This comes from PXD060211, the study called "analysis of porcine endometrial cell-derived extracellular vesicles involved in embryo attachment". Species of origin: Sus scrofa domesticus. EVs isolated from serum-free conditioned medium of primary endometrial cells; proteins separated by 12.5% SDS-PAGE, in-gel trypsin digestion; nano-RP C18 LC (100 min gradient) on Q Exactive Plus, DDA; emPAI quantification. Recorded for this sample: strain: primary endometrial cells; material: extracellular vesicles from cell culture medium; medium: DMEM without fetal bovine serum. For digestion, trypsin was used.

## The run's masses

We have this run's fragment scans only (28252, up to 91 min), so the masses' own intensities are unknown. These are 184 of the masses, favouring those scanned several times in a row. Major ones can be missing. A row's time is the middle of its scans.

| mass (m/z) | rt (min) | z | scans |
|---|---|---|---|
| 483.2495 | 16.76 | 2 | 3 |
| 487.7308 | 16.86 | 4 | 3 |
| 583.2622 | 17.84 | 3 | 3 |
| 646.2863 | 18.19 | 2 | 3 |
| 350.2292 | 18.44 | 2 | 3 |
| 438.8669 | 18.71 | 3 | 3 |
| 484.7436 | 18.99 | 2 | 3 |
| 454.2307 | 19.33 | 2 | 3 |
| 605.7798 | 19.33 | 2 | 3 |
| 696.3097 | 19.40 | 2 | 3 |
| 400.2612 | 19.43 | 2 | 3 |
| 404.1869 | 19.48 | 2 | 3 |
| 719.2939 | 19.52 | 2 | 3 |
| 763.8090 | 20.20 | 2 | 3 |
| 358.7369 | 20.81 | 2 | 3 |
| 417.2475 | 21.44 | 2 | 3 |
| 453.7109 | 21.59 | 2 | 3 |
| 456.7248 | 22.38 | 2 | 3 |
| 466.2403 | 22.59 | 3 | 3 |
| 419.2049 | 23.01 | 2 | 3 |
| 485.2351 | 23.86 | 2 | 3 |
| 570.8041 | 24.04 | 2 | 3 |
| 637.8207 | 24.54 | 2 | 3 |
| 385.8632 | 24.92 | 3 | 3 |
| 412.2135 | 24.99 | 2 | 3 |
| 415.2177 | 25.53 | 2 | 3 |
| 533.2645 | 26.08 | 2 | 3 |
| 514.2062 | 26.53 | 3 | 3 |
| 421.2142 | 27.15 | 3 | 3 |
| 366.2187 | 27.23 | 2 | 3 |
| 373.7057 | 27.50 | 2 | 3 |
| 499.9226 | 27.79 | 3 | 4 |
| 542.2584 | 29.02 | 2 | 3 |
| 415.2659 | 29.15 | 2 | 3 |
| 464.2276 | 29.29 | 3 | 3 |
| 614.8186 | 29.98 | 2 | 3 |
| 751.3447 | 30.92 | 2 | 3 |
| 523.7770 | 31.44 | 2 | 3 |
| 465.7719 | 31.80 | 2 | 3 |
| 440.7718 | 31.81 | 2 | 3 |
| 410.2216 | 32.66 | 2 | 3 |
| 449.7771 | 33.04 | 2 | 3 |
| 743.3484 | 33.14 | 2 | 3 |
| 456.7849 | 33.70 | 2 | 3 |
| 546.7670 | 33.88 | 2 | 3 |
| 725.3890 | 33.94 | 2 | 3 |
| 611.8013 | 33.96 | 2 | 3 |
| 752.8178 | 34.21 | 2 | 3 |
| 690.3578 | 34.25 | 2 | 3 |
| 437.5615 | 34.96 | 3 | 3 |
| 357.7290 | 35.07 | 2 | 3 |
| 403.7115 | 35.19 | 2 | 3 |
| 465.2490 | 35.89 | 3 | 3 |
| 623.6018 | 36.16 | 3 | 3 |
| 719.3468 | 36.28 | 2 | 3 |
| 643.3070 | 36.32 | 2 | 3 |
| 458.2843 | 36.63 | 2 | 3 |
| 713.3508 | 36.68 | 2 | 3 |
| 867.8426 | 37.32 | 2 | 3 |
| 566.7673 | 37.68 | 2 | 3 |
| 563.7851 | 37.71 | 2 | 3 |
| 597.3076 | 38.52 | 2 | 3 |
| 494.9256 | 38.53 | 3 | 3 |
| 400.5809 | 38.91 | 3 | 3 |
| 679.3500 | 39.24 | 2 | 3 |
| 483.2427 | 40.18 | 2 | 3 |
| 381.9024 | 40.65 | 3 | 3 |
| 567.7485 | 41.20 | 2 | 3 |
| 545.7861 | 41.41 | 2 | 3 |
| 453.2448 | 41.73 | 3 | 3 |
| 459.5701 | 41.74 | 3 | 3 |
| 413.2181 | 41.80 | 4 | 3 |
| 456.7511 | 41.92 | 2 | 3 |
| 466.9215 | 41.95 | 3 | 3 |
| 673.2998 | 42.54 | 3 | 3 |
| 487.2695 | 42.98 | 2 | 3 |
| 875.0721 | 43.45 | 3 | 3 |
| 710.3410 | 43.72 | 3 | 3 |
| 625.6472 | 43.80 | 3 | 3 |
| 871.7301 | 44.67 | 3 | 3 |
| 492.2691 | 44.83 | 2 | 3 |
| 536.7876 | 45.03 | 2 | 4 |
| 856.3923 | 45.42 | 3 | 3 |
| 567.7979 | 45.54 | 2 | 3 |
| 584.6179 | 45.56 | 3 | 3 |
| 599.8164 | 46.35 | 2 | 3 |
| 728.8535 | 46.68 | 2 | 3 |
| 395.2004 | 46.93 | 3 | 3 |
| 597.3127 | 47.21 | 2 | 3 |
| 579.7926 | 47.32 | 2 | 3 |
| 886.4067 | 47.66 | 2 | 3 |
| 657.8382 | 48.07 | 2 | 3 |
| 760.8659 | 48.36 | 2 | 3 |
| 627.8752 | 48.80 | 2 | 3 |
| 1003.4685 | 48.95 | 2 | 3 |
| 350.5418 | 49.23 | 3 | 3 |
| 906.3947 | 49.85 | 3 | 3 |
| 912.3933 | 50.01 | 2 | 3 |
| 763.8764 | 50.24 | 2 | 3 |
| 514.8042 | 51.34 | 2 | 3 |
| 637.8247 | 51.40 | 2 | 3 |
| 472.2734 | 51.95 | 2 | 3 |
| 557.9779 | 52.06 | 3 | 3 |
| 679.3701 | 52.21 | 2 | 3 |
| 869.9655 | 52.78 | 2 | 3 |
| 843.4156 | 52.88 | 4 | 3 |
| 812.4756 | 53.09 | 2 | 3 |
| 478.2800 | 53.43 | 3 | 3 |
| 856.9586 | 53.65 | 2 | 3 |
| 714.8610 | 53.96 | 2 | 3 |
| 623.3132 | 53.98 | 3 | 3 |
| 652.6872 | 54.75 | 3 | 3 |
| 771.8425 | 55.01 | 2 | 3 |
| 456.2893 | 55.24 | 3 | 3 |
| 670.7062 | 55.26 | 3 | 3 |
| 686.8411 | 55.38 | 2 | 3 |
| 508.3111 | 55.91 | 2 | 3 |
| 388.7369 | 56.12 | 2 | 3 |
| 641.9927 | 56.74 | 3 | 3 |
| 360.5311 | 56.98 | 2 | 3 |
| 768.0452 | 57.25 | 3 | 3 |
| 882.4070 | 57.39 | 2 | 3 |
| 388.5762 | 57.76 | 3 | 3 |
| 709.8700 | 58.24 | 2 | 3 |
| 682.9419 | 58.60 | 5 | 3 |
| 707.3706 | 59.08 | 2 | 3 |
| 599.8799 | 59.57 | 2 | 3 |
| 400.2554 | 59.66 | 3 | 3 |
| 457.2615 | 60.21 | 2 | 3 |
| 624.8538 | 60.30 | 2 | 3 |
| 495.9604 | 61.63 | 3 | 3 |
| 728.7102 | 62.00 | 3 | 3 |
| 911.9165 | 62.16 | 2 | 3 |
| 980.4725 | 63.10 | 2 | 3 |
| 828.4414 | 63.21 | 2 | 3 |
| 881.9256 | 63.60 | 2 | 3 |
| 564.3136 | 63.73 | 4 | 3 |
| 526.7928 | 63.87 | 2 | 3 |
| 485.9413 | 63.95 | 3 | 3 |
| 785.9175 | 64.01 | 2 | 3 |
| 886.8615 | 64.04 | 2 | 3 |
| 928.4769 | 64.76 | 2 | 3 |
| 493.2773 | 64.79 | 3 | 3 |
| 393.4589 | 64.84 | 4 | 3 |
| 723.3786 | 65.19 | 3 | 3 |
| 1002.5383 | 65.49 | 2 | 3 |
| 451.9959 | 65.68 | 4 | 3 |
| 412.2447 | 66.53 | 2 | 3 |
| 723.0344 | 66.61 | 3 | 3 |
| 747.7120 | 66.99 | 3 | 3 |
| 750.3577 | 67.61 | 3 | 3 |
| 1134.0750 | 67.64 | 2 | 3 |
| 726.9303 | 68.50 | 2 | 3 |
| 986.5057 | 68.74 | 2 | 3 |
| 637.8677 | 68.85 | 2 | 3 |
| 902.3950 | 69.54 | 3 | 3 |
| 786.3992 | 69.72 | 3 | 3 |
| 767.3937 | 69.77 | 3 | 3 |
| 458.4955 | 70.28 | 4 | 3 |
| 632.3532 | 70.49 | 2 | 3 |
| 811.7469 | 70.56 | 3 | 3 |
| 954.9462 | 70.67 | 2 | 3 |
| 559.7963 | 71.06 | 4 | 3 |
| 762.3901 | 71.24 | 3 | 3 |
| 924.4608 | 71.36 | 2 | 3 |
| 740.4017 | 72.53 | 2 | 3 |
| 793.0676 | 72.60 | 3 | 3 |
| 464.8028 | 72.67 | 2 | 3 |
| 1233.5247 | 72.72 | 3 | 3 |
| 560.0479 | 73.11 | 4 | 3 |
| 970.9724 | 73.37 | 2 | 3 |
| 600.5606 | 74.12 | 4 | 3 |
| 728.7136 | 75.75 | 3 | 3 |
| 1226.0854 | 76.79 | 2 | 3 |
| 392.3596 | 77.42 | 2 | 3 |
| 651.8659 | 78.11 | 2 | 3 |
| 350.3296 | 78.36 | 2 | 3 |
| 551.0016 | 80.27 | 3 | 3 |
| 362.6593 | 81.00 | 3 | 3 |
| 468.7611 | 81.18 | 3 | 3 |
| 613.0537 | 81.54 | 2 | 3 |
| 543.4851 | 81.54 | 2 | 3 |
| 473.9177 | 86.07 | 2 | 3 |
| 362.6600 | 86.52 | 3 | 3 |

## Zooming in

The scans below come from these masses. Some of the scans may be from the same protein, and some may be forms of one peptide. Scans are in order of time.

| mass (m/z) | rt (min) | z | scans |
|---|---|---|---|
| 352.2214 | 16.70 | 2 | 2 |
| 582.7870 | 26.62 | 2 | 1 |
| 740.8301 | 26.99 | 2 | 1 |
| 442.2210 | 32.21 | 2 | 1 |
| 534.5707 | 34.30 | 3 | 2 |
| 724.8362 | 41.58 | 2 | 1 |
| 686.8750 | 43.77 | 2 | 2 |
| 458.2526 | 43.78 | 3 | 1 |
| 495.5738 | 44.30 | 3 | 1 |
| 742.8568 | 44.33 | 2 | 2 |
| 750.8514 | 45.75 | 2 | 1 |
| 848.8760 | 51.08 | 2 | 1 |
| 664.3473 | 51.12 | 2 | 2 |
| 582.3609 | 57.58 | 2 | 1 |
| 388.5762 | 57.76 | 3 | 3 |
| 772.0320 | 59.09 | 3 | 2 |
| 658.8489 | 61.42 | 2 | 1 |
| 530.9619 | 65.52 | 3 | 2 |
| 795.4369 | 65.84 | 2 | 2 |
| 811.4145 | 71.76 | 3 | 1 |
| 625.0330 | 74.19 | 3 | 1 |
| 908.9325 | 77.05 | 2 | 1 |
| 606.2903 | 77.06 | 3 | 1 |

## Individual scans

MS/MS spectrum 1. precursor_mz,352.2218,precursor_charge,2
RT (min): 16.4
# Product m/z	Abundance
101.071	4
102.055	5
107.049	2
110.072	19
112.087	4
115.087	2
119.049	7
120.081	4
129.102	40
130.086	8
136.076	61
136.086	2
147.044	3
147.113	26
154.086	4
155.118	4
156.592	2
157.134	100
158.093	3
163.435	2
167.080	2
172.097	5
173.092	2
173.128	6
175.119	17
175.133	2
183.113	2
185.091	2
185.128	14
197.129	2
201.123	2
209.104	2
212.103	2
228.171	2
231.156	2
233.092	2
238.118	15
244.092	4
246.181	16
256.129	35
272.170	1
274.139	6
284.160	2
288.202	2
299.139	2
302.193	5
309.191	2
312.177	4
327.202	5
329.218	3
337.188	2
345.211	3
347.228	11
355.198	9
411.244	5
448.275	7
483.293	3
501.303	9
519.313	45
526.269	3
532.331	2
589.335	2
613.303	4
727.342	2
What it could be:
* AIATTVK | near certain, 99%
Source protein: Tartrate-resistant acid phosphatase type 5 (ACP5, P09889)
Fragment assignments:
m/z 147.113: y1
m/z 246.181: y2
m/z 347.228: y3
m/z 448.275: y4
m/z 519.313: y5
m/z 185.128: b2
m/z 129.102: y1-H2O
m/z 130.086: y1-NH3
m/z 329.218: y3-H2O
m/z 501.303: y5-H2O
m/z 157.134: a2
m/z 228.171: a3
m/z 173.092: int. AT
m/z 173.128: int. TV-CO
m/z 183.113: int. TV-H2O
m/z 201.123: int. TV
m/z 256.129: int. ATT-H2O
m/z 274.139: int. ATT

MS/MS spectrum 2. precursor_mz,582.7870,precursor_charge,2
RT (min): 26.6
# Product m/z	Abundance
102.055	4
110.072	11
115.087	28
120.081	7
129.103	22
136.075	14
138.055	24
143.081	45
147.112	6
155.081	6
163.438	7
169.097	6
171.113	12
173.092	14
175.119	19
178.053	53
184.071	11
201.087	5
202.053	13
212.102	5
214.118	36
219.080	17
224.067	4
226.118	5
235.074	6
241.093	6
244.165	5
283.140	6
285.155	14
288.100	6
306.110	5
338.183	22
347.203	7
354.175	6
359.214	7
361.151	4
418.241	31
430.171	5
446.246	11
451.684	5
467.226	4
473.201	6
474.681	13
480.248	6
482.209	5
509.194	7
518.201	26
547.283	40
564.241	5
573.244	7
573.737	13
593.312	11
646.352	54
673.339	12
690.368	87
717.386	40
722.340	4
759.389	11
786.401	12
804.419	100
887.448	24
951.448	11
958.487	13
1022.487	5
What it could be:
* AAAM[Oxidation]SAVEAATR | near certain, 99%
Source protein: Pyrroline-5-carboxylate reductase (PYCR3, A0A8D0PAM0)
Fragment assignments:
m/z 175.119: y1
m/z 347.203: y3
m/z 418.241: y4
m/z 547.283: y5
m/z 646.352: y6
m/z 717.386: y7
m/z 804.419: y8
m/z 951.448: y9
m/z 1022.487: y10
m/z 143.081: b2
m/z 214.118: b3
m/z 361.151: b4
m/z 786.401: y8-H2O
m/z 467.226: y9-H2O++
m/z 958.487: y10-CH4SO
m/z 430.171: b5-H2O
m/z 115.087: a2
m/z 155.081: int. AT-H2O
m/z 171.113: int. AV
m/z 173.092: int. AT
m/z 201.087: int. EA
m/z 219.080: int. AM[Oxidation]
m/z 235.074: int. M[Oxidation]S
m/z 288.100: int. AM[Oxidation]S-H2O
m/z 306.110: int. AM[Oxidation]S
m/z 102.055: immonium E

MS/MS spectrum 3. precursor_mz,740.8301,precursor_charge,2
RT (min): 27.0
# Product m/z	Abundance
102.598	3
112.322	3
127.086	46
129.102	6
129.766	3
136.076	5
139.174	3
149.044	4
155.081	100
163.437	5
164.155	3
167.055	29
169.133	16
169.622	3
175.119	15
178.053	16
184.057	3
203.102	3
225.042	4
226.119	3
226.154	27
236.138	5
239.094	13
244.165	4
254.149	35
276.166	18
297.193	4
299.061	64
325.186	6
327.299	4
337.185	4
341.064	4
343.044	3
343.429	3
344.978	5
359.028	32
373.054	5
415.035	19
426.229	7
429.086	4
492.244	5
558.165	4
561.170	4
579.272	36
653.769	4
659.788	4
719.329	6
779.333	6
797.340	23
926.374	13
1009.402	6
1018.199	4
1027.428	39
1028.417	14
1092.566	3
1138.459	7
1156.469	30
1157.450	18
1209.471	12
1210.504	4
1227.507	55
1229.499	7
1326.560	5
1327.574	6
What it could be:
* GPVAETEW[Dioxidation]SSETR | very likely, 90%
Source protein: Uroplakin 3B like 2 (UPK3BL2, A0A4X1UIF6)
Fragment assignments:
m/z 175.119: y1
m/z 276.166: y2
m/z 492.244: y4
m/z 579.272: y5
m/z 797.340: y6
m/z 926.374: y7
m/z 1027.428: y8
m/z 1156.469: y9
m/z 1227.507: y10
m/z 155.081: b2
m/z 254.149: b3
m/z 325.186: b4
m/z 779.333: y6-H2O
m/z 1138.459: y9-H2O
m/z 236.138: b3-H2O
m/z 127.086: a2
m/z 226.154: a3
m/z 297.193: a4

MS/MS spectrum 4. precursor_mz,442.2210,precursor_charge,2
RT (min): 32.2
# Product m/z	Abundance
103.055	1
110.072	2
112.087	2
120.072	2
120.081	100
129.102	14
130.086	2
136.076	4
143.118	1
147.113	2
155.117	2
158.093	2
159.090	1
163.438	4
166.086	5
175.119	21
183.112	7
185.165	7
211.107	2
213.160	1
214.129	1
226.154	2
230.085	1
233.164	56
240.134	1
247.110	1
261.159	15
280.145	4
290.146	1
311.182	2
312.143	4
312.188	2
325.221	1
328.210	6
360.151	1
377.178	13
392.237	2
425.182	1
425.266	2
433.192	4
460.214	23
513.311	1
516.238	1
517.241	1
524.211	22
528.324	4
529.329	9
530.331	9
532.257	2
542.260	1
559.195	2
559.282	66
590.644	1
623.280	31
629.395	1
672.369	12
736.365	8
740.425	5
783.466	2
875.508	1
What it could be:
* FLVM[Oxidation]SDR | near certain, 99%
Source protein: Uroplakin 3B like 2 (UPK3BL2, A0A4X1UIF6)
Fragment assignments:
m/z 175.119: y1
m/z 290.146: y2
m/z 377.178: y3
m/z 524.211: y4
m/z 623.280: y5
m/z 312.143: y5++
m/z 736.365: y6
m/z 261.159: b2
m/z 158.093: y1-NH3
m/z 360.151: y3-NH3
m/z 460.214: y4-CH4SO
m/z 559.282: y5-CH4SO
m/z 280.145: y5-CH4SO++
m/z 672.369: y6-CH4SO
m/z 233.164: a2
m/z 185.165: int. LV-CO
m/z 213.160: int. LV
m/z 247.110: int. VM[Oxidation]
m/z 112.087: immonium R-NH3
m/z 120.081: immonium F

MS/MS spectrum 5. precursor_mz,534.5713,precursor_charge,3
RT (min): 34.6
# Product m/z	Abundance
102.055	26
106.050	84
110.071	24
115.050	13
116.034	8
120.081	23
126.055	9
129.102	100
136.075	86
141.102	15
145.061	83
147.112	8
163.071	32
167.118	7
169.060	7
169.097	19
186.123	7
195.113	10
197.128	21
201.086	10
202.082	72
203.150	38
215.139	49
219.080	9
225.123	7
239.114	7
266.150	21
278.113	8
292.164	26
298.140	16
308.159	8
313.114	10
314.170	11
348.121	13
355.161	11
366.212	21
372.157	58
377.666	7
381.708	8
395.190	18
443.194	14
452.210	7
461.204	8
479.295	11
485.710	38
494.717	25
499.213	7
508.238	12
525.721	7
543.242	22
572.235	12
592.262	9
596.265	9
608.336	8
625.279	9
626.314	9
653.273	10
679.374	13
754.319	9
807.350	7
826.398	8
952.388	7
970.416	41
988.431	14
What it could be:
* YNTHHTFSPPAEGGS | near certain, 99%
Source protein: Uroplakin 3B like 2 (UPK3BL2, A0A4X1UIF6)
Fragment assignments:
m/z 106.050: y1
m/z 163.071: y2
m/z 278.113: b2
m/z 653.273: b5
m/z 754.319: b6
m/z 377.666: b6++
m/z 988.431: b8
m/z 494.717: b8++
m/z 543.242: b9++
m/z 145.061: y2-H2O
m/z 202.082: y3-H2O
m/z 499.213: y6-H2O
m/z 596.265: y7-H2O
m/z 970.416: b8-H2O
m/z 485.710: b8-H2O++
m/z 625.279: a5
m/z 115.050: int. GG
m/z 141.102: int. PA-CO
m/z 167.118: int. PP-CO
m/z 169.097: int. PA
m/z 195.113: int. PP
m/z 201.086: int. AE
m/z 239.114: int. TH
m/z 266.150: int. PPA
m/z 298.140: int. PAE
m/z 355.161: int. PAEG
m/z 395.190: int. PPAE
m/z 452.210: int. PPAEG
m/z 102.055: immonium E
m/z 110.071: immonium H
m/z 120.081: immonium F
m/z 136.075: immonium Y

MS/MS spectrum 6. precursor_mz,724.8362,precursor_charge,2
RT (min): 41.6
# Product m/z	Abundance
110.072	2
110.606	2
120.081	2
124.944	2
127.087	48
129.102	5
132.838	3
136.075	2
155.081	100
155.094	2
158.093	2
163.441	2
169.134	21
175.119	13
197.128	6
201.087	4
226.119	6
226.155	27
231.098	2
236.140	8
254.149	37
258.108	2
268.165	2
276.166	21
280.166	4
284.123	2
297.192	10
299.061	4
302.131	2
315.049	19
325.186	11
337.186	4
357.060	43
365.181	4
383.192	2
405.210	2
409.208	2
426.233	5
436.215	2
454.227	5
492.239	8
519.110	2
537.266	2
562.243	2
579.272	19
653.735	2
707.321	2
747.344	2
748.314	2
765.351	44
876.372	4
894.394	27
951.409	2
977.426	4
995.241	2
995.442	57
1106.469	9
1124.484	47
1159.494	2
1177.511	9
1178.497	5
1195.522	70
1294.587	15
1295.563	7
Relative to scan 3, this peptide measures about 31.99 Da lighter. Recurring here: scan 3's b2, b3, b4, y1, y2, y4 and y5. Shifted by that mass: scan 3's y6 to 765.351, y7 to 894.394, y8 to 995.442, y9 to 1124.484, y10 to 1195.522.
What it could be:
* GPVAETEWSSETR | near certain, 99%
Source protein: Uroplakin 3B like 2 (UPK3BL2, A0A4X1UIF6)
Fragment assignments:
m/z 175.119: y1
m/z 276.166: y2
m/z 405.210: y3
m/z 492.239: y4
m/z 579.272: y5
m/z 765.351: y6
m/z 894.394: y7
m/z 995.442: y8
m/z 1124.484: y9
m/z 1195.522: y10
m/z 1294.587: y11
m/z 155.081: b2
m/z 254.149: b3
m/z 325.186: b4
m/z 454.227: b5
m/z 158.093: y1-NH3
m/z 562.243: y5-NH3
m/z 747.344: y6-H2O
m/z 977.426: y8-H2O
m/z 1106.469: y9-H2O
m/z 1177.511: y10-H2O
m/z 1178.497: y10-NH3
m/z 236.140: b3-H2O
m/z 436.215: b5-H2O
m/z 537.266: b6-H2O
m/z 127.087: a2
m/z 226.155: a3
m/z 297.192: a4
m/z 426.233: a5
m/z 169.134: int. PV-CO
m/z 197.128: int. PV
m/z 201.087: int. AE
m/z 231.098: int. ET
m/z 268.165: int. PVA

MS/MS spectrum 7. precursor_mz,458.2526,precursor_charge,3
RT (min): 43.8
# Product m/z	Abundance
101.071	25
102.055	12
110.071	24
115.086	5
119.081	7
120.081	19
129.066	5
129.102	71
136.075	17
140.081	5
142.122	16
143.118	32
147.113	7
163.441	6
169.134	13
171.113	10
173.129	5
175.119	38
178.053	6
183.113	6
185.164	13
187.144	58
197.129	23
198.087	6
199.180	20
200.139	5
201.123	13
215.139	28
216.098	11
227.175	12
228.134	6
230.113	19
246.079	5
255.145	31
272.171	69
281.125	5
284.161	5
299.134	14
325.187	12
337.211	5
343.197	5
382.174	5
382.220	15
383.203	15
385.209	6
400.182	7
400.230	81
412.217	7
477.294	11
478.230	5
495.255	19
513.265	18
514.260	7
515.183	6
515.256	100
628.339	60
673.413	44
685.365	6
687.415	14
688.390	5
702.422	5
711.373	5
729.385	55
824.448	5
What it could be:
* LTQSTLTLDQPR | near certain, 99%
Source protein: Uroplakin 3B like 2 (UPK3BL2, A0A4X1UIF6)
Fragment assignments:
m/z 175.119: y1
m/z 272.171: y2
m/z 400.230: y3
m/z 515.256: y4
m/z 628.339: y5
m/z 729.385: y6
m/z 215.139: b2
m/z 343.197: b3
m/z 255.145: y2-NH3
m/z 382.220: y3-H2O
m/z 383.203: y3-NH3
m/z 711.373: y6-H2O
m/z 197.129: b2-H2O
m/z 325.187: b3-H2O
m/z 412.217: b4-H2O
m/z 513.265: b5-H2O
m/z 187.144: a2
m/z 198.087: int. QS-H2O
m/z 216.098: int. QS
m/z 230.113: int. TQ
m/z 101.071: immonium Q

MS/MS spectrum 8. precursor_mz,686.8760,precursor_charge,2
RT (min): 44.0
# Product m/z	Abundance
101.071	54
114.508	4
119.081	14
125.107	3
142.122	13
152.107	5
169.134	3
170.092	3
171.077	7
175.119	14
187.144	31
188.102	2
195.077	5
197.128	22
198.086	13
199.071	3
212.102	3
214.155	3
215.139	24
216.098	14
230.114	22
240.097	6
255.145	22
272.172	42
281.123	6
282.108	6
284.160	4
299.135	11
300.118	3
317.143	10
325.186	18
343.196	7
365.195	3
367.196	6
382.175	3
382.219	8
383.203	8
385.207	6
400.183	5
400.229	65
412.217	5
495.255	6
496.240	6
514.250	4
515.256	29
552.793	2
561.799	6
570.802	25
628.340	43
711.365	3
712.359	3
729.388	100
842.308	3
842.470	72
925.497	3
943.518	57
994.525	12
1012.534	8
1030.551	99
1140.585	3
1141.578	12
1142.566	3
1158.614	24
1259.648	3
Same neutral mass as scan 7, at another charge and at about the same time. Shared peaks include that scan's b2, b3, y1, y2, y3, y4, y5 and y6.
What it could be:
* LTQSTLTLDQPR | near certain, 99%
Source protein: Uroplakin 3B like 2 (UPK3BL2, A0A4X1UIF6)
Fragment assignments:
m/z 175.119: y1
m/z 272.172: y2
m/z 400.229: y3
m/z 515.256: y4
m/z 628.340: y5
m/z 729.388: y6
m/z 365.195: y6++
m/z 842.470: y7
m/z 943.518: y8
m/z 1030.551: y9
m/z 1158.614: y10
m/z 1259.648: y11
m/z 215.139: b2
m/z 343.196: b3
m/z 255.145: y2-NH3
m/z 382.219: y3-H2O
m/z 383.203: y3-NH3
m/z 712.359: y6-NH3
m/z 1012.534: y9-H2O
m/z 1141.578: y10-NH3
m/z 570.802: y10-H2O++
m/z 197.128: b2-H2O
m/z 325.186: b3-H2O
m/z 412.217: b4-H2O
m/z 514.250: b5-NH3
m/z 187.144: a2
m/z 188.102: int. QS-CO
m/z 198.086: int. QS-H2O
m/z 212.102: int. TQ-H2O
m/z 216.098: int. QS
m/z 230.114: int. TQ
m/z 299.135: int. TQS-H2O
m/z 317.143: int. TQS
m/z 101.071: immonium Q

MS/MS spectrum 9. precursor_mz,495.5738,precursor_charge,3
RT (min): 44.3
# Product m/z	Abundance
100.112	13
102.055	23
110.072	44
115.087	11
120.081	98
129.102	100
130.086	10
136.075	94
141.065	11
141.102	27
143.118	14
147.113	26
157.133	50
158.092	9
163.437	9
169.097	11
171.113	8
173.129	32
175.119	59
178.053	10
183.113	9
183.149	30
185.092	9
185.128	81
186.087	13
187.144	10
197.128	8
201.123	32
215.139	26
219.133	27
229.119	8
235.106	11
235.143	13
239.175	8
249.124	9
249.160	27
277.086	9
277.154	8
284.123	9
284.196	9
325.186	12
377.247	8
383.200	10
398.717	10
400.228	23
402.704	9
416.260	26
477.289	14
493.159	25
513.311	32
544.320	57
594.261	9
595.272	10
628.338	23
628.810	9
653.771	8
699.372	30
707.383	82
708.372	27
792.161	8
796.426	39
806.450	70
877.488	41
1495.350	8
What it could be:
* M[Oxidation]EDTPVPADLPQR | near certain, 99%
Source protein: Uroplakin 3B like 2 (UPK3BL2, A0A4X1UIF6)
Fragment assignments:
m/z 175.119: y1
m/z 400.228: y3
m/z 513.311: y4
m/z 628.338: y5
m/z 699.372: y6
m/z 796.426: y7
m/z 398.717: y7++
m/z 277.086: b2
m/z 493.159: b4
m/z 158.092: y1-NH3
m/z 383.200: y3-NH3
m/z 877.488: y8-H2O
m/z 102.055: immonium E
Likely co-fragmented peptide: LAVYQAGLR, charge 2, m/z 495.79; its peaks: b2 185.128, b3 284.196, y4 416.260, y5 544.320, y6 707.383, y7 806.450

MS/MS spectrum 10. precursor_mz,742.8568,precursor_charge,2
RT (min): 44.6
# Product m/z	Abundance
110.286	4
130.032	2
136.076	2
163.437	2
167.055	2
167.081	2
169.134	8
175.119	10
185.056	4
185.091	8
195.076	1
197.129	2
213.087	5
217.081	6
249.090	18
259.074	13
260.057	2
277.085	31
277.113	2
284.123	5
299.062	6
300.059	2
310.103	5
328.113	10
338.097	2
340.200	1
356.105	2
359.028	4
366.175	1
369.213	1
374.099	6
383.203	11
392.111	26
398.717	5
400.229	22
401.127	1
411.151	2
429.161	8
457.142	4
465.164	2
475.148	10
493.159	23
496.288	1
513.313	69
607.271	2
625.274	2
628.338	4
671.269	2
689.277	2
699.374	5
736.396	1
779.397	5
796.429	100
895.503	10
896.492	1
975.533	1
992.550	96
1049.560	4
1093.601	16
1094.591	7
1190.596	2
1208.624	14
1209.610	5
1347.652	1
Same neutral mass as scan 9, in a different charge state and at about the same time. The peaks in common include that scan's b4, y1, y3, y4, y5, y6, y7 and y7++.
What it could be:
* M[Oxidation]EDTPVPADLPQR | near certain, 99%
Source protein: Uroplakin 3B like 2 (UPK3BL2, A0A4X1UIF6)
Fragment assignments:
m/z 175.119: y1
m/z 400.229: y3
m/z 513.313: y4
m/z 628.338: y5
m/z 699.374: y6
m/z 796.429: y7
m/z 398.717: y7++
m/z 895.503: y8
m/z 992.550: y9
m/z 1093.601: y10
m/z 1208.624: y11
m/z 277.085: b2
m/z 392.111: b3
m/z 493.159: b4
m/z 689.277: b6
m/z 383.203: y3-NH3
m/z 496.288: y4-NH3
m/z 779.397: y7-NH3
m/z 975.533: y9-NH3
m/z 213.087: b2-CH4SO
m/z 259.074: b2-H2O
m/z 328.113: b3-CH4SO
m/z 374.099: b3-H2O
m/z 429.161: b4-CH4SO
m/z 475.148: b4-H2O
m/z 671.269: b6-H2O
m/z 249.090: a2
m/z 465.164: a4
m/z 169.134: int. PV-CO
m/z 197.129: int. PV
m/z 217.081: int. DT
m/z 284.123: int. PAD

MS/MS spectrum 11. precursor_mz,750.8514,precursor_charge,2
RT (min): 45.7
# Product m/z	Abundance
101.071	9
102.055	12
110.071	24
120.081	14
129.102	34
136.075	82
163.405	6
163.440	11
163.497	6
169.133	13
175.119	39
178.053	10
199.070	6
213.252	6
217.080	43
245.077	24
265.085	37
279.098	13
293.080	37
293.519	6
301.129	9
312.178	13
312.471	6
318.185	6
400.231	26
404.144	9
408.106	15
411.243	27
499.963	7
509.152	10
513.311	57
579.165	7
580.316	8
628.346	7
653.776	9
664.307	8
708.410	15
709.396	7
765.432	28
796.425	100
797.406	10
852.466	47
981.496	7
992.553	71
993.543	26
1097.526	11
Relative to scan 9, this peptide measures about 15.99 Da heavier. Shared peaks include that scan's y1, y3, y4, y5 and y7. Moved by the same mass: that scan's b2 to 293.080, b4 to 509.152.
What it could be:
* M[Dioxidation]EDTPVPADLPQR | very likely, 85%
Source protein: Uroplakin 3B like 2 (UPK3BL2, A0A4X1UIF6)
Fragment assignments:
m/z 175.119: y1
m/z 400.231: y3
m/z 513.311: y4
m/z 628.346: y5
m/z 796.425: y7
m/z 992.553: y9
m/z 293.080: b2
m/z 408.106: b3
m/z 509.152: b4
m/z 265.085: a2
m/z 199.070: int. DT-H2O
m/z 217.080: int. DT
m/z 245.077: int. ED
m/z 101.071: immonium Q
m/z 102.055: immonium E

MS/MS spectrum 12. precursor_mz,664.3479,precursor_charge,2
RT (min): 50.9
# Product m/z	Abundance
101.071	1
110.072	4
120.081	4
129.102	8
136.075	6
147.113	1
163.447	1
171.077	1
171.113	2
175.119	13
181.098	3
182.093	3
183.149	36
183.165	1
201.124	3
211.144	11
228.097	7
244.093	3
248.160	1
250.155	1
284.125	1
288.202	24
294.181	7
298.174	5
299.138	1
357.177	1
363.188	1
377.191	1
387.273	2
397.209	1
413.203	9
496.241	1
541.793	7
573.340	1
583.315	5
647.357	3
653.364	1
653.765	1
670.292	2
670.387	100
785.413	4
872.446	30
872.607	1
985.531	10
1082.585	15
What it could be:
* GSTPISDPGELVR | near certain, 99%
Source protein: Uroplakin 3B like 2 (UPK3BL2, A0A4X1UIF6)
Fragment assignments:
m/z 175.119: y1
m/z 387.273: y3
m/z 573.340: y5
m/z 670.387: y6
m/z 785.413: y7
m/z 872.446: y8
m/z 985.531: y9
m/z 1082.585: y10
m/z 541.793: y10++
m/z 653.364: y6-NH3
m/z 583.315: y11-H2O++
m/z 228.097: b3-H2O
m/z 183.149: int. PI-CO
m/z 201.124: int. IS
m/z 211.144: int. PI
m/z 284.125: int. PGE
m/z 298.174: int. PIS
m/z 397.209: int. PGEL
m/z 413.203: int. PISD

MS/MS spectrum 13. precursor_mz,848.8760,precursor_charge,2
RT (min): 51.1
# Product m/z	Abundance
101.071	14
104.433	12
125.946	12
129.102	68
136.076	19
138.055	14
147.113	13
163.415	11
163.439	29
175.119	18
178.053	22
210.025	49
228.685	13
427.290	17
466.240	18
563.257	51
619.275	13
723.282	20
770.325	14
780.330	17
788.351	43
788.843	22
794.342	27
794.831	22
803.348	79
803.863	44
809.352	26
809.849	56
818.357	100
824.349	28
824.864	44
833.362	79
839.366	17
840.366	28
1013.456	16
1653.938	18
What it could be: none found

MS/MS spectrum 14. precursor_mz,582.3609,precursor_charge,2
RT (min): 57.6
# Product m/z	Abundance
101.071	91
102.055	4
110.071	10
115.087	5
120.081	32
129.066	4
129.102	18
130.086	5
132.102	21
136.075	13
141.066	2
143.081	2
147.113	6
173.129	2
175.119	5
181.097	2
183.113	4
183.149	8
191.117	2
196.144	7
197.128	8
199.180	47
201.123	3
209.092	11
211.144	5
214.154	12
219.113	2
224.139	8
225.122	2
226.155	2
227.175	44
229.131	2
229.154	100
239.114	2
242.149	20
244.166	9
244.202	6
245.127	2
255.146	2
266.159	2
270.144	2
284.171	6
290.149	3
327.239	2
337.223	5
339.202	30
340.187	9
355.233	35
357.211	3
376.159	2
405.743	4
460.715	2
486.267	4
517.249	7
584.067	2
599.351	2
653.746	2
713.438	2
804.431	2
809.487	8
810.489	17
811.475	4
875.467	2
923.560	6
What it could be:
* QLLPLLTTHK | near certain, 99%
Source protein: Tartrate-resistant acid phosphatase type 5 (ACP5, P09889)
Fragment assignments:
m/z 147.113: y1
m/z 284.171: y2
m/z 486.267: y4
m/z 599.351: y5
m/z 809.487: y7
m/z 242.149: b2
m/z 355.233: b3
m/z 129.102: y1-H2O
m/z 130.086: y1-NH3
m/z 266.159: y2-H2O
m/z 224.139: b2-H2O
m/z 225.122: b2-NH3
m/z 337.223: b3-H2O
m/z 101.071: a1
m/z 214.154: a2
m/z 327.239: a3
m/z 110.071: immonium H

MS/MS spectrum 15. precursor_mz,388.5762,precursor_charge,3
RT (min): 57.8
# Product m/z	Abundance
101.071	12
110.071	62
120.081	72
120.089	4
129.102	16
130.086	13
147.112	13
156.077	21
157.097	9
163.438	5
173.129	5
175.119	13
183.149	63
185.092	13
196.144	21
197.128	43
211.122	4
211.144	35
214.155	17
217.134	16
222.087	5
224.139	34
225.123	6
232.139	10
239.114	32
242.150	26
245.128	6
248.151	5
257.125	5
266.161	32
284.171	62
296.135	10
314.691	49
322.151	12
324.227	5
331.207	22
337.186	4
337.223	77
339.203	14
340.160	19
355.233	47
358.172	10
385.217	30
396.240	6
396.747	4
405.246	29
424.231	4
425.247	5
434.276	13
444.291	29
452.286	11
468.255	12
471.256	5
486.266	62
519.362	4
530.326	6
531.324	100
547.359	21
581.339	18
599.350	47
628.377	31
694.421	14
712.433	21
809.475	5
Same neutral mass as scan 14, in a different charge state and at about the same time. The peaks in common include that scan's b2, b3, y1, y2, y4 and y5.
What it could be:
* QLLPLLTTHK | near certain, 99%
Source protein: Tartrate-resistant acid phosphatase type 5 (ACP5, P09889)
Fragment assignments:
m/z 147.112: y1
m/z 284.171: y2
m/z 385.217: y3
m/z 486.266: y4
m/z 599.350: y5
m/z 712.433: y6
m/z 405.246: y7++
m/z 242.150: b2
m/z 355.233: b3
m/z 452.286: b4
m/z 129.102: y1-H2O
m/z 130.086: y1-NH3
m/z 266.161: y2-H2O
m/z 468.255: y4-H2O
m/z 581.339: y5-H2O
m/z 694.421: y6-H2O
m/z 396.240: y7-H2O++
m/z 224.139: b2-H2O
m/z 225.123: b2-NH3
m/z 337.223: b3-H2O
m/z 434.276: b4-H2O
m/z 547.359: b5-H2O
m/z 101.071: a1
m/z 214.155: a2
m/z 183.149: int. LP-CO
m/z 211.144: int. LP
m/z 239.114: int. TH
m/z 322.151: int. TTH-H2O
m/z 324.227: int. LLP
m/z 340.160: int. TTH
m/z 110.071: immonium H

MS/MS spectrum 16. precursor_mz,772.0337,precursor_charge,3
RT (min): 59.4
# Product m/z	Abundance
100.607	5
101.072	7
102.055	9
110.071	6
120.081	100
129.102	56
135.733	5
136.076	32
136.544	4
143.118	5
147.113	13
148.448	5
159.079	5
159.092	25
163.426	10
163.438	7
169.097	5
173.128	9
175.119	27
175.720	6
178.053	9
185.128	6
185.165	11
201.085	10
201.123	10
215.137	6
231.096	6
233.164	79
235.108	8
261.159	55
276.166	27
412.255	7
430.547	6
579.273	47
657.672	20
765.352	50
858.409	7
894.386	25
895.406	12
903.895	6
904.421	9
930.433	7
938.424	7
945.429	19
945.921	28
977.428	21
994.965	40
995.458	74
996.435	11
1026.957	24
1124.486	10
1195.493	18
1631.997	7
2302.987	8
What it could be:
* FLVM[Oxidation]SDRGPVAETEWSSETR picked at isotope +1 | very likely, 90%
Source protein: Uroplakin 3B like 2 (UPK3BL2, A0A4X1UIF6)
Fragment assignments:
m/z 175.119: y1
m/z 276.166: y2
m/z 579.273: y5
m/z 765.352: y6
m/z 894.386: y7
m/z 1124.486: y9
m/z 977.428: y17++
m/z 1026.957: y18++
m/z 261.159: b2
m/z 895.406: y16-NH3++
m/z 945.429: y17-CH4SO++
m/z 994.965: y18-CH4SO++
m/z 904.421: b8-H2O
m/z 233.164: a2
m/z 201.085: int. AE
m/z 231.096: int. ET
m/z 102.055: immonium E
m/z 120.081: immonium F
m/z 159.092: immonium W
m/z 995.458: y18-CH4SO++ 13C

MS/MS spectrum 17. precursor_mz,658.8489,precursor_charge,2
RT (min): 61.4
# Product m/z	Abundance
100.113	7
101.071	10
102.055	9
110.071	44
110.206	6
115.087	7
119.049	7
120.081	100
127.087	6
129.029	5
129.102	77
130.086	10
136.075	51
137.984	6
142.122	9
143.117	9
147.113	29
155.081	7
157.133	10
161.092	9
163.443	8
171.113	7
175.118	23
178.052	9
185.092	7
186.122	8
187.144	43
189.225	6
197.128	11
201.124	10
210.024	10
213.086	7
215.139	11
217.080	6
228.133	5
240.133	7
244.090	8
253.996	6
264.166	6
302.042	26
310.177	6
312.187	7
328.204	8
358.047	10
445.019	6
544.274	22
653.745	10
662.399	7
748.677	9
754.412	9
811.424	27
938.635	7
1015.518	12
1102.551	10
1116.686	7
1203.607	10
What it could be:
* ITSGFGPIYAYK | near certain, 99%
Source protein: Complement component 4 binding protein alpha (C4BPA, A0A8D2BMT2)
Fragment assignments:
m/z 147.113: y1
m/z 310.177: y2
m/z 544.274: y4
m/z 754.412: y6
m/z 811.424: y7
m/z 1015.518: y9
m/z 1102.551: y10
m/z 1203.607: y11
m/z 215.139: b2
m/z 129.102: y1-H2O
m/z 130.086: y1-NH3
m/z 197.128: b2-H2O
m/z 187.144: a2
m/z 127.087: int. GP-CO
m/z 155.081: int. GP
m/z 120.081: immonium F
m/z 136.075: immonium Y

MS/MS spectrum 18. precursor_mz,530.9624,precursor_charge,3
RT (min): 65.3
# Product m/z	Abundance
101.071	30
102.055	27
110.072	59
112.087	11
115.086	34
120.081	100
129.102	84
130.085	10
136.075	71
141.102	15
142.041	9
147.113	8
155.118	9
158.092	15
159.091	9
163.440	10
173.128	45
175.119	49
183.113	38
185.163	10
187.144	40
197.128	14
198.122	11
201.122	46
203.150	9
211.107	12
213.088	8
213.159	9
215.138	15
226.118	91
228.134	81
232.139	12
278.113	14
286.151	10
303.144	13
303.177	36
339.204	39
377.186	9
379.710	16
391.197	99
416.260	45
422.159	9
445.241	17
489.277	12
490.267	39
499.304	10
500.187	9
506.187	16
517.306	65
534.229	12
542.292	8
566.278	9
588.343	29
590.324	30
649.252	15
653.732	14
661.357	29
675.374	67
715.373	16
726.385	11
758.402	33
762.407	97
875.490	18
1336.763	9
What it could be:
* INYVPQLSSATLAGR picked at isotope +1 | near certain, 99%
Source protein: Uroplakin 3B like 2 (UPK3BL2, A0A4X1UIF6)
Fragment assignments:
m/z 175.119: y1
m/z 232.139: y2
m/z 303.177: y3
m/z 416.260: y4
m/z 517.306: y5
m/z 588.343: y6
m/z 675.374: y7
m/z 762.407: y8
m/z 875.490: y9
m/z 228.134: b2
m/z 391.197: b3
m/z 490.267: b4
m/z 715.373: b6
m/z 158.092: y1-NH3
m/z 286.151: y3-NH3
m/z 499.304: y5-H2O
m/z 542.292: y11-NH3++
m/z 211.107: b2-NH3
m/z 173.128: int. LS-CO
m/z 183.113: int. LS-H2O
m/z 187.144: int. TL-CO
m/z 197.128: int. VP
m/z 198.122: int. PQ-CO
m/z 201.122: int. LS
m/z 215.138: int. TL
m/z 226.118: int. PQ
m/z 278.113: int. NY
m/z 339.204: int. PQL
m/z 101.071: immonium Q
m/z 112.087: immonium R-NH3
m/z 136.075: immonium Y

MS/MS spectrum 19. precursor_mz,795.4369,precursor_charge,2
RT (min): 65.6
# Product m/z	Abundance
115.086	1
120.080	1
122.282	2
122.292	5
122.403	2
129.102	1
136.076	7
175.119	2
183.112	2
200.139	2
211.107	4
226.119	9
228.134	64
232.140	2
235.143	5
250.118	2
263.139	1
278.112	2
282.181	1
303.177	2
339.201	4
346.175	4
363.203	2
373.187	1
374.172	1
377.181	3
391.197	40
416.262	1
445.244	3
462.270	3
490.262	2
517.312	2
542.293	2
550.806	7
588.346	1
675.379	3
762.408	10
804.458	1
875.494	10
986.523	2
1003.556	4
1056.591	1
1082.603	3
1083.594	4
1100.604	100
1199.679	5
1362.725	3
What it could be:
* INYVPQLSSATLAGR | near certain, 99%
Source protein: Uroplakin 3B like 2 (UPK3BL2, A0A4X1UIF6)
Fragment assignments:
m/z 175.119: y1
m/z 232.140: y2
m/z 303.177: y3
m/z 416.262: y4
m/z 517.312: y5
m/z 588.346: y6
m/z 675.379: y7
m/z 762.408: y8
m/z 875.494: y9
m/z 1003.556: y10
m/z 1100.604: y11
m/z 550.806: y11++
m/z 1199.679: y12
m/z 1362.725: y13
m/z 228.134: b2
m/z 391.197: b3
m/z 490.262: b4
m/z 986.523: y10-NH3
m/z 1082.603: y11-H2O
m/z 542.293: y11-NH3++
m/z 211.107: b2-NH3
m/z 373.187: b3-H2O
m/z 374.172: b3-NH3
m/z 200.139: a2
m/z 363.203: a3
m/z 462.270: a4
m/z 226.119: int. PQ
m/z 235.143: int. YV-CO
m/z 250.118: int. NY-CO
m/z 263.139: int. YV
m/z 278.112: int. NY
m/z 339.201: int. PQL
m/z 377.181: int. NYV
m/z 136.076: immonium Y

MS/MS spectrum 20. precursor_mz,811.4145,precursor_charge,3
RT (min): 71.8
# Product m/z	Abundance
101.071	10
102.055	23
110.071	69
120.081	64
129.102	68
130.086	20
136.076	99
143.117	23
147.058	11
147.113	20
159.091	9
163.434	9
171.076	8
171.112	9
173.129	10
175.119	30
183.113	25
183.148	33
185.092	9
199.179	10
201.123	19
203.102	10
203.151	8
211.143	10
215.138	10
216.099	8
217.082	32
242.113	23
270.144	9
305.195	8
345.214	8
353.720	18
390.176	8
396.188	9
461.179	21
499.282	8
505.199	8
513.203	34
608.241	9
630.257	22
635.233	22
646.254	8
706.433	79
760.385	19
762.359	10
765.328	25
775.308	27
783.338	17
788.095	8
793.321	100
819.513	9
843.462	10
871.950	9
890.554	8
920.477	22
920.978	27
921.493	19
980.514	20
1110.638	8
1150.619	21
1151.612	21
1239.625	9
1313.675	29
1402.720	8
What it could be:
* TDVC[+71.0371]TPGGTTIYGLHALEQGGLR picked at isotope +2 | very likely, 90%
Source protein: Pyrroline-5-carboxylate reductase (PYCR3, A0A8D0PAM0)
Fragment assignments:
m/z 175.119: y1
m/z 345.214: y3
m/z 843.462: y8
m/z 980.514: y9
m/z 1150.619: y11
m/z 1313.675: y12
m/z 871.950: y17++
m/z 920.477: y18++
m/z 217.082: b2
m/z 101.071: immonium Q
m/z 102.055: immonium E
m/z 110.071: immonium H
m/z 136.076: immonium Y
m/z 920.978: y18++ 13C

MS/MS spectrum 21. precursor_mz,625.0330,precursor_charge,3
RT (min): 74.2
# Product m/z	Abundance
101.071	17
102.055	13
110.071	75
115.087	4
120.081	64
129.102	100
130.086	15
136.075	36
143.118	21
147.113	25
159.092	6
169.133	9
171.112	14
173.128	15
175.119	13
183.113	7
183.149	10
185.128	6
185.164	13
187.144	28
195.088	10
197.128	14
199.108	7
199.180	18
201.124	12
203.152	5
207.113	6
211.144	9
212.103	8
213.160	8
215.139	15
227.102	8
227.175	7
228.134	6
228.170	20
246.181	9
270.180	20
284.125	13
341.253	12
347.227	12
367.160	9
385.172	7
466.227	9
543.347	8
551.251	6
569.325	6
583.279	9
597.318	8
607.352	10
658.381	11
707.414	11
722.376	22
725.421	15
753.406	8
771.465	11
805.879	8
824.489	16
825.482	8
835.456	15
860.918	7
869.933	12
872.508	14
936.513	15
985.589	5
What it could be:
* VKIPEGTVLTLDM[Oxidation]LTVK | very likely, 90%
Source protein: N-acetylneuraminate-9-phosphate synthase (NANS, A0A4X1U234)
Fragment assignments:
m/z 147.113: y1
m/z 246.181: y2
m/z 347.227: y3
m/z 607.352: y5
m/z 722.376: y6
m/z 835.456: y7
m/z 936.513: y8
m/z 228.170: b2
m/z 341.253: b3
m/z 725.421: b7
m/z 824.489: b8
m/z 129.102: y1-H2O
m/z 130.086: y1-NH3
m/z 543.347: y5-CH4SO
m/z 658.381: y6-CH4SO
m/z 771.465: y7-CH4SO
m/z 872.508: y8-CH4SO
m/z 985.589: y9-CH4SO
m/z 211.144: b2-NH3
m/z 707.414: b7-H2O
m/z 284.125: int. PEG
m/z 385.172: int. PEGT
m/z 102.055: immonium E

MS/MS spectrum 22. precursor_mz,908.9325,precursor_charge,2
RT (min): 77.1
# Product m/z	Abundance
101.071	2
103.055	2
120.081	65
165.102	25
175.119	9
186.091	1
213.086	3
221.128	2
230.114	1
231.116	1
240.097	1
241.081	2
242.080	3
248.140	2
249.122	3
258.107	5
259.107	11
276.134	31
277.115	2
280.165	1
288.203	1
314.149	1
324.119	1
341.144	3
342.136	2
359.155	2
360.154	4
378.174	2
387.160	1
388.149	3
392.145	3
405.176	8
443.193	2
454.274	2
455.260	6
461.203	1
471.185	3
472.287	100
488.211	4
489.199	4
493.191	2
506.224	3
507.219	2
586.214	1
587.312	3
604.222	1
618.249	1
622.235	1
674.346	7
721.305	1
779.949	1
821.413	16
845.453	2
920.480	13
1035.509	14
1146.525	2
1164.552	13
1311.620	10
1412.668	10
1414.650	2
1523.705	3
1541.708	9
What it could be:
* FQETFEDVFSDPSLR | very likely, 90%
Source protein: Tartrate-resistant acid phosphatase type 5 (ACP5, P09889)
Fragment assignments:
m/z 175.119: y1
m/z 288.203: y2
m/z 472.287: y4
m/z 587.312: y5
m/z 674.346: y6
m/z 821.413: y7
m/z 920.480: y8
m/z 1035.509: y9
m/z 1164.552: y10
m/z 1311.620: y11
m/z 1412.668: y12
m/z 1541.708: y13
m/z 276.134: b2
m/z 405.176: b3
m/z 506.224: b4
m/z 454.274: y4-H2O
m/z 455.260: y4-NH3
m/z 1523.705: y13-H2O
m/z 259.107: b2-NH3
m/z 388.149: b3-NH3
m/z 488.211: b4-H2O
m/z 489.199: b4-NH3
m/z 248.140: a2
m/z 213.086: int. DP
m/z 221.128: int. TF-CO
m/z 230.114: int. QE-CO
m/z 240.097: int. QE-H2O
m/z 249.122: int. TF
m/z 258.107: int. QE
m/z 277.115: int. FE
m/z 341.144: int. QET-H2O
m/z 359.155: int. QET
m/z 392.145: int. FED
m/z 493.191: int. TFED
m/z 101.071: immonium Q
m/z 120.081: immonium F

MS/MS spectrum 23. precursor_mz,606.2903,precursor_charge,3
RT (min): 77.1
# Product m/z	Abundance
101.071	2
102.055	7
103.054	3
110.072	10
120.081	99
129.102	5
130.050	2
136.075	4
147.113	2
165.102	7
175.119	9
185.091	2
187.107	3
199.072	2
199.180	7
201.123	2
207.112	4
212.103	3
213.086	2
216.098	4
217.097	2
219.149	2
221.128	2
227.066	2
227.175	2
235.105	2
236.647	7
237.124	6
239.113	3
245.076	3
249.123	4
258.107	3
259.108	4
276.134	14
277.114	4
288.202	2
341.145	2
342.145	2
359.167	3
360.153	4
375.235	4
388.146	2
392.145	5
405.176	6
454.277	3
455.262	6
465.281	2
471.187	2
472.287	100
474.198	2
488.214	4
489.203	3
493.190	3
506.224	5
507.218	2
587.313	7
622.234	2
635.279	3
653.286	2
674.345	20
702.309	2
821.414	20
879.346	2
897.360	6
The same neutral mass as scan 22, in a different charge state and at about the same time. The peaks in common include scan 22's b3, b4, y1, y2, y4, y5, y6 and y7.
What it could be:
* FQETFEDVFSDPSLR | very likely, 90%
Source protein: Tartrate-resistant acid phosphatase type 5 (ACP5, P09889)
Fragment assignments:
m/z 175.119: y1
m/z 288.202: y2
m/z 375.235: y3
m/z 472.287: y4
m/z 236.647: y4++
m/z 587.313: y5
m/z 674.345: y6
m/z 821.414: y7
m/z 276.134: b2
m/z 405.176: b3
m/z 506.224: b4
m/z 653.286: b5
m/z 897.360: b7
m/z 454.277: y4-H2O
m/z 455.262: y4-NH3
m/z 259.108: b2-NH3
m/z 388.146: b3-NH3
m/z 488.214: b4-H2O
m/z 635.279: b5-H2O
m/z 879.346: b7-H2O
m/z 185.091: int. PS
m/z 201.123: int. SL
m/z 207.112: int. FS-CO
m/z 213.086: int. DP
m/z 217.097: int. FS-H2O
m/z 221.128: int. TF-CO
m/z 227.066: int. ED-H2O
m/z 235.105: int. FS
m/z 245.076: int. ED
m/z 249.123: int. TF
m/z 258.107: int. QE
m/z 392.145: int. FED
m/z 493.190: int. TFED
m/z 101.071: immonium Q
m/z 102.055: immonium E
m/z 120.081: immonium F

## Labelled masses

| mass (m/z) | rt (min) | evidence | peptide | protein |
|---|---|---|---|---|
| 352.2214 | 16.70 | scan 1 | AIATTVK | ACP5 |
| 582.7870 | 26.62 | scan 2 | AAAM[Oxidation]SAVEAATR | PYCR3 |
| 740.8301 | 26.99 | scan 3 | GPVAETEW[Dioxidation]SSETR | UPK3BL2 |
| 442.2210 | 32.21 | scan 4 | FLVM[Oxidation]SDR | UPK3BL2 |
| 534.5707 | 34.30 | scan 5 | YNTHHTFSPPAEGGS | UPK3BL2 |
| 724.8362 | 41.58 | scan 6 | GPVAETEWSSETR | UPK3BL2 |
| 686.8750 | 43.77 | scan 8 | LTQSTLTLDQPR | UPK3BL2 |
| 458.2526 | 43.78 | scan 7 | LTQSTLTLDQPR | UPK3BL2 |
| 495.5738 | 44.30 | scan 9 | M[Oxidation]EDTPVPADLPQR | UPK3BL2 |
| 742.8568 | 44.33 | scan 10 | M[Oxidation]EDTPVPADLPQR | UPK3BL2 |
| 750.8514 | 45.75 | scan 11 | M[Dioxidation]EDTPVPADLPQR | UPK3BL2 |
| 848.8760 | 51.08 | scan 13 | unknown | - |
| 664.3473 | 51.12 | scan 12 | GSTPISDPGELVR | UPK3BL2 |
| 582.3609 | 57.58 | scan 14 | QLLPLLTTHK | ACP5 |
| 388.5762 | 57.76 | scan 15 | QLLPLLTTHK | ACP5 |
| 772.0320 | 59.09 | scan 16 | FLVM[Oxidation]SDRGPVAETEWSSETR picked at isotope +1 | UPK3BL2 |
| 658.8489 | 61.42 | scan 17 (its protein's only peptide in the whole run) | ITSGFGPIYAYK | C4BPA (rests on one peptide) |
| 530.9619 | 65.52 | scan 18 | INYVPQLSSATLAGR picked at isotope +1 | UPK3BL2 |
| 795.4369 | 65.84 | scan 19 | INYVPQLSSATLAGR | UPK3BL2 |
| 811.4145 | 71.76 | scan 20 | TDVC[+71.0371]TPGGTTIYGLHALEQGGLR picked at isotope +2 | PYCR3 |
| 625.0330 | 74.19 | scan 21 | VKIPEGTVLTLDM[Oxidation]LTVK | NANS |
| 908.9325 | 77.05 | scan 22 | FQETFEDVFSDPSLR | ACP5 |
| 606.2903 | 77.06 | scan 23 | FQETFEDVFSDPSLR | ACP5 |

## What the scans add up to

- Scans 1, 14, 15, 22 and 23: 3 peptides of Tartrate-resistant acid phosphatase type 5 (ACP5, P09889). These scans cover residues 61-67, 94-108 and 231-240 of its 340 residues.
- Scans 2 and 20: 2 peptides of Pyrroline-5-carboxylate reductase (PYCR3, A0A8D0PAM0). These scans cover residues 238-272 of its 279 residues.
- Scans 3, 4, 5, 6, 7, 8, 9, 10, 11, 12, 16, 18 and 19: 8 peptides of Uroplakin 3B like 2 (UPK3BL2, A0A4X1UIF6). These scans cover residues 228-254, 287-299, 353-372, 421-433 and 437-451 of its 451 residues.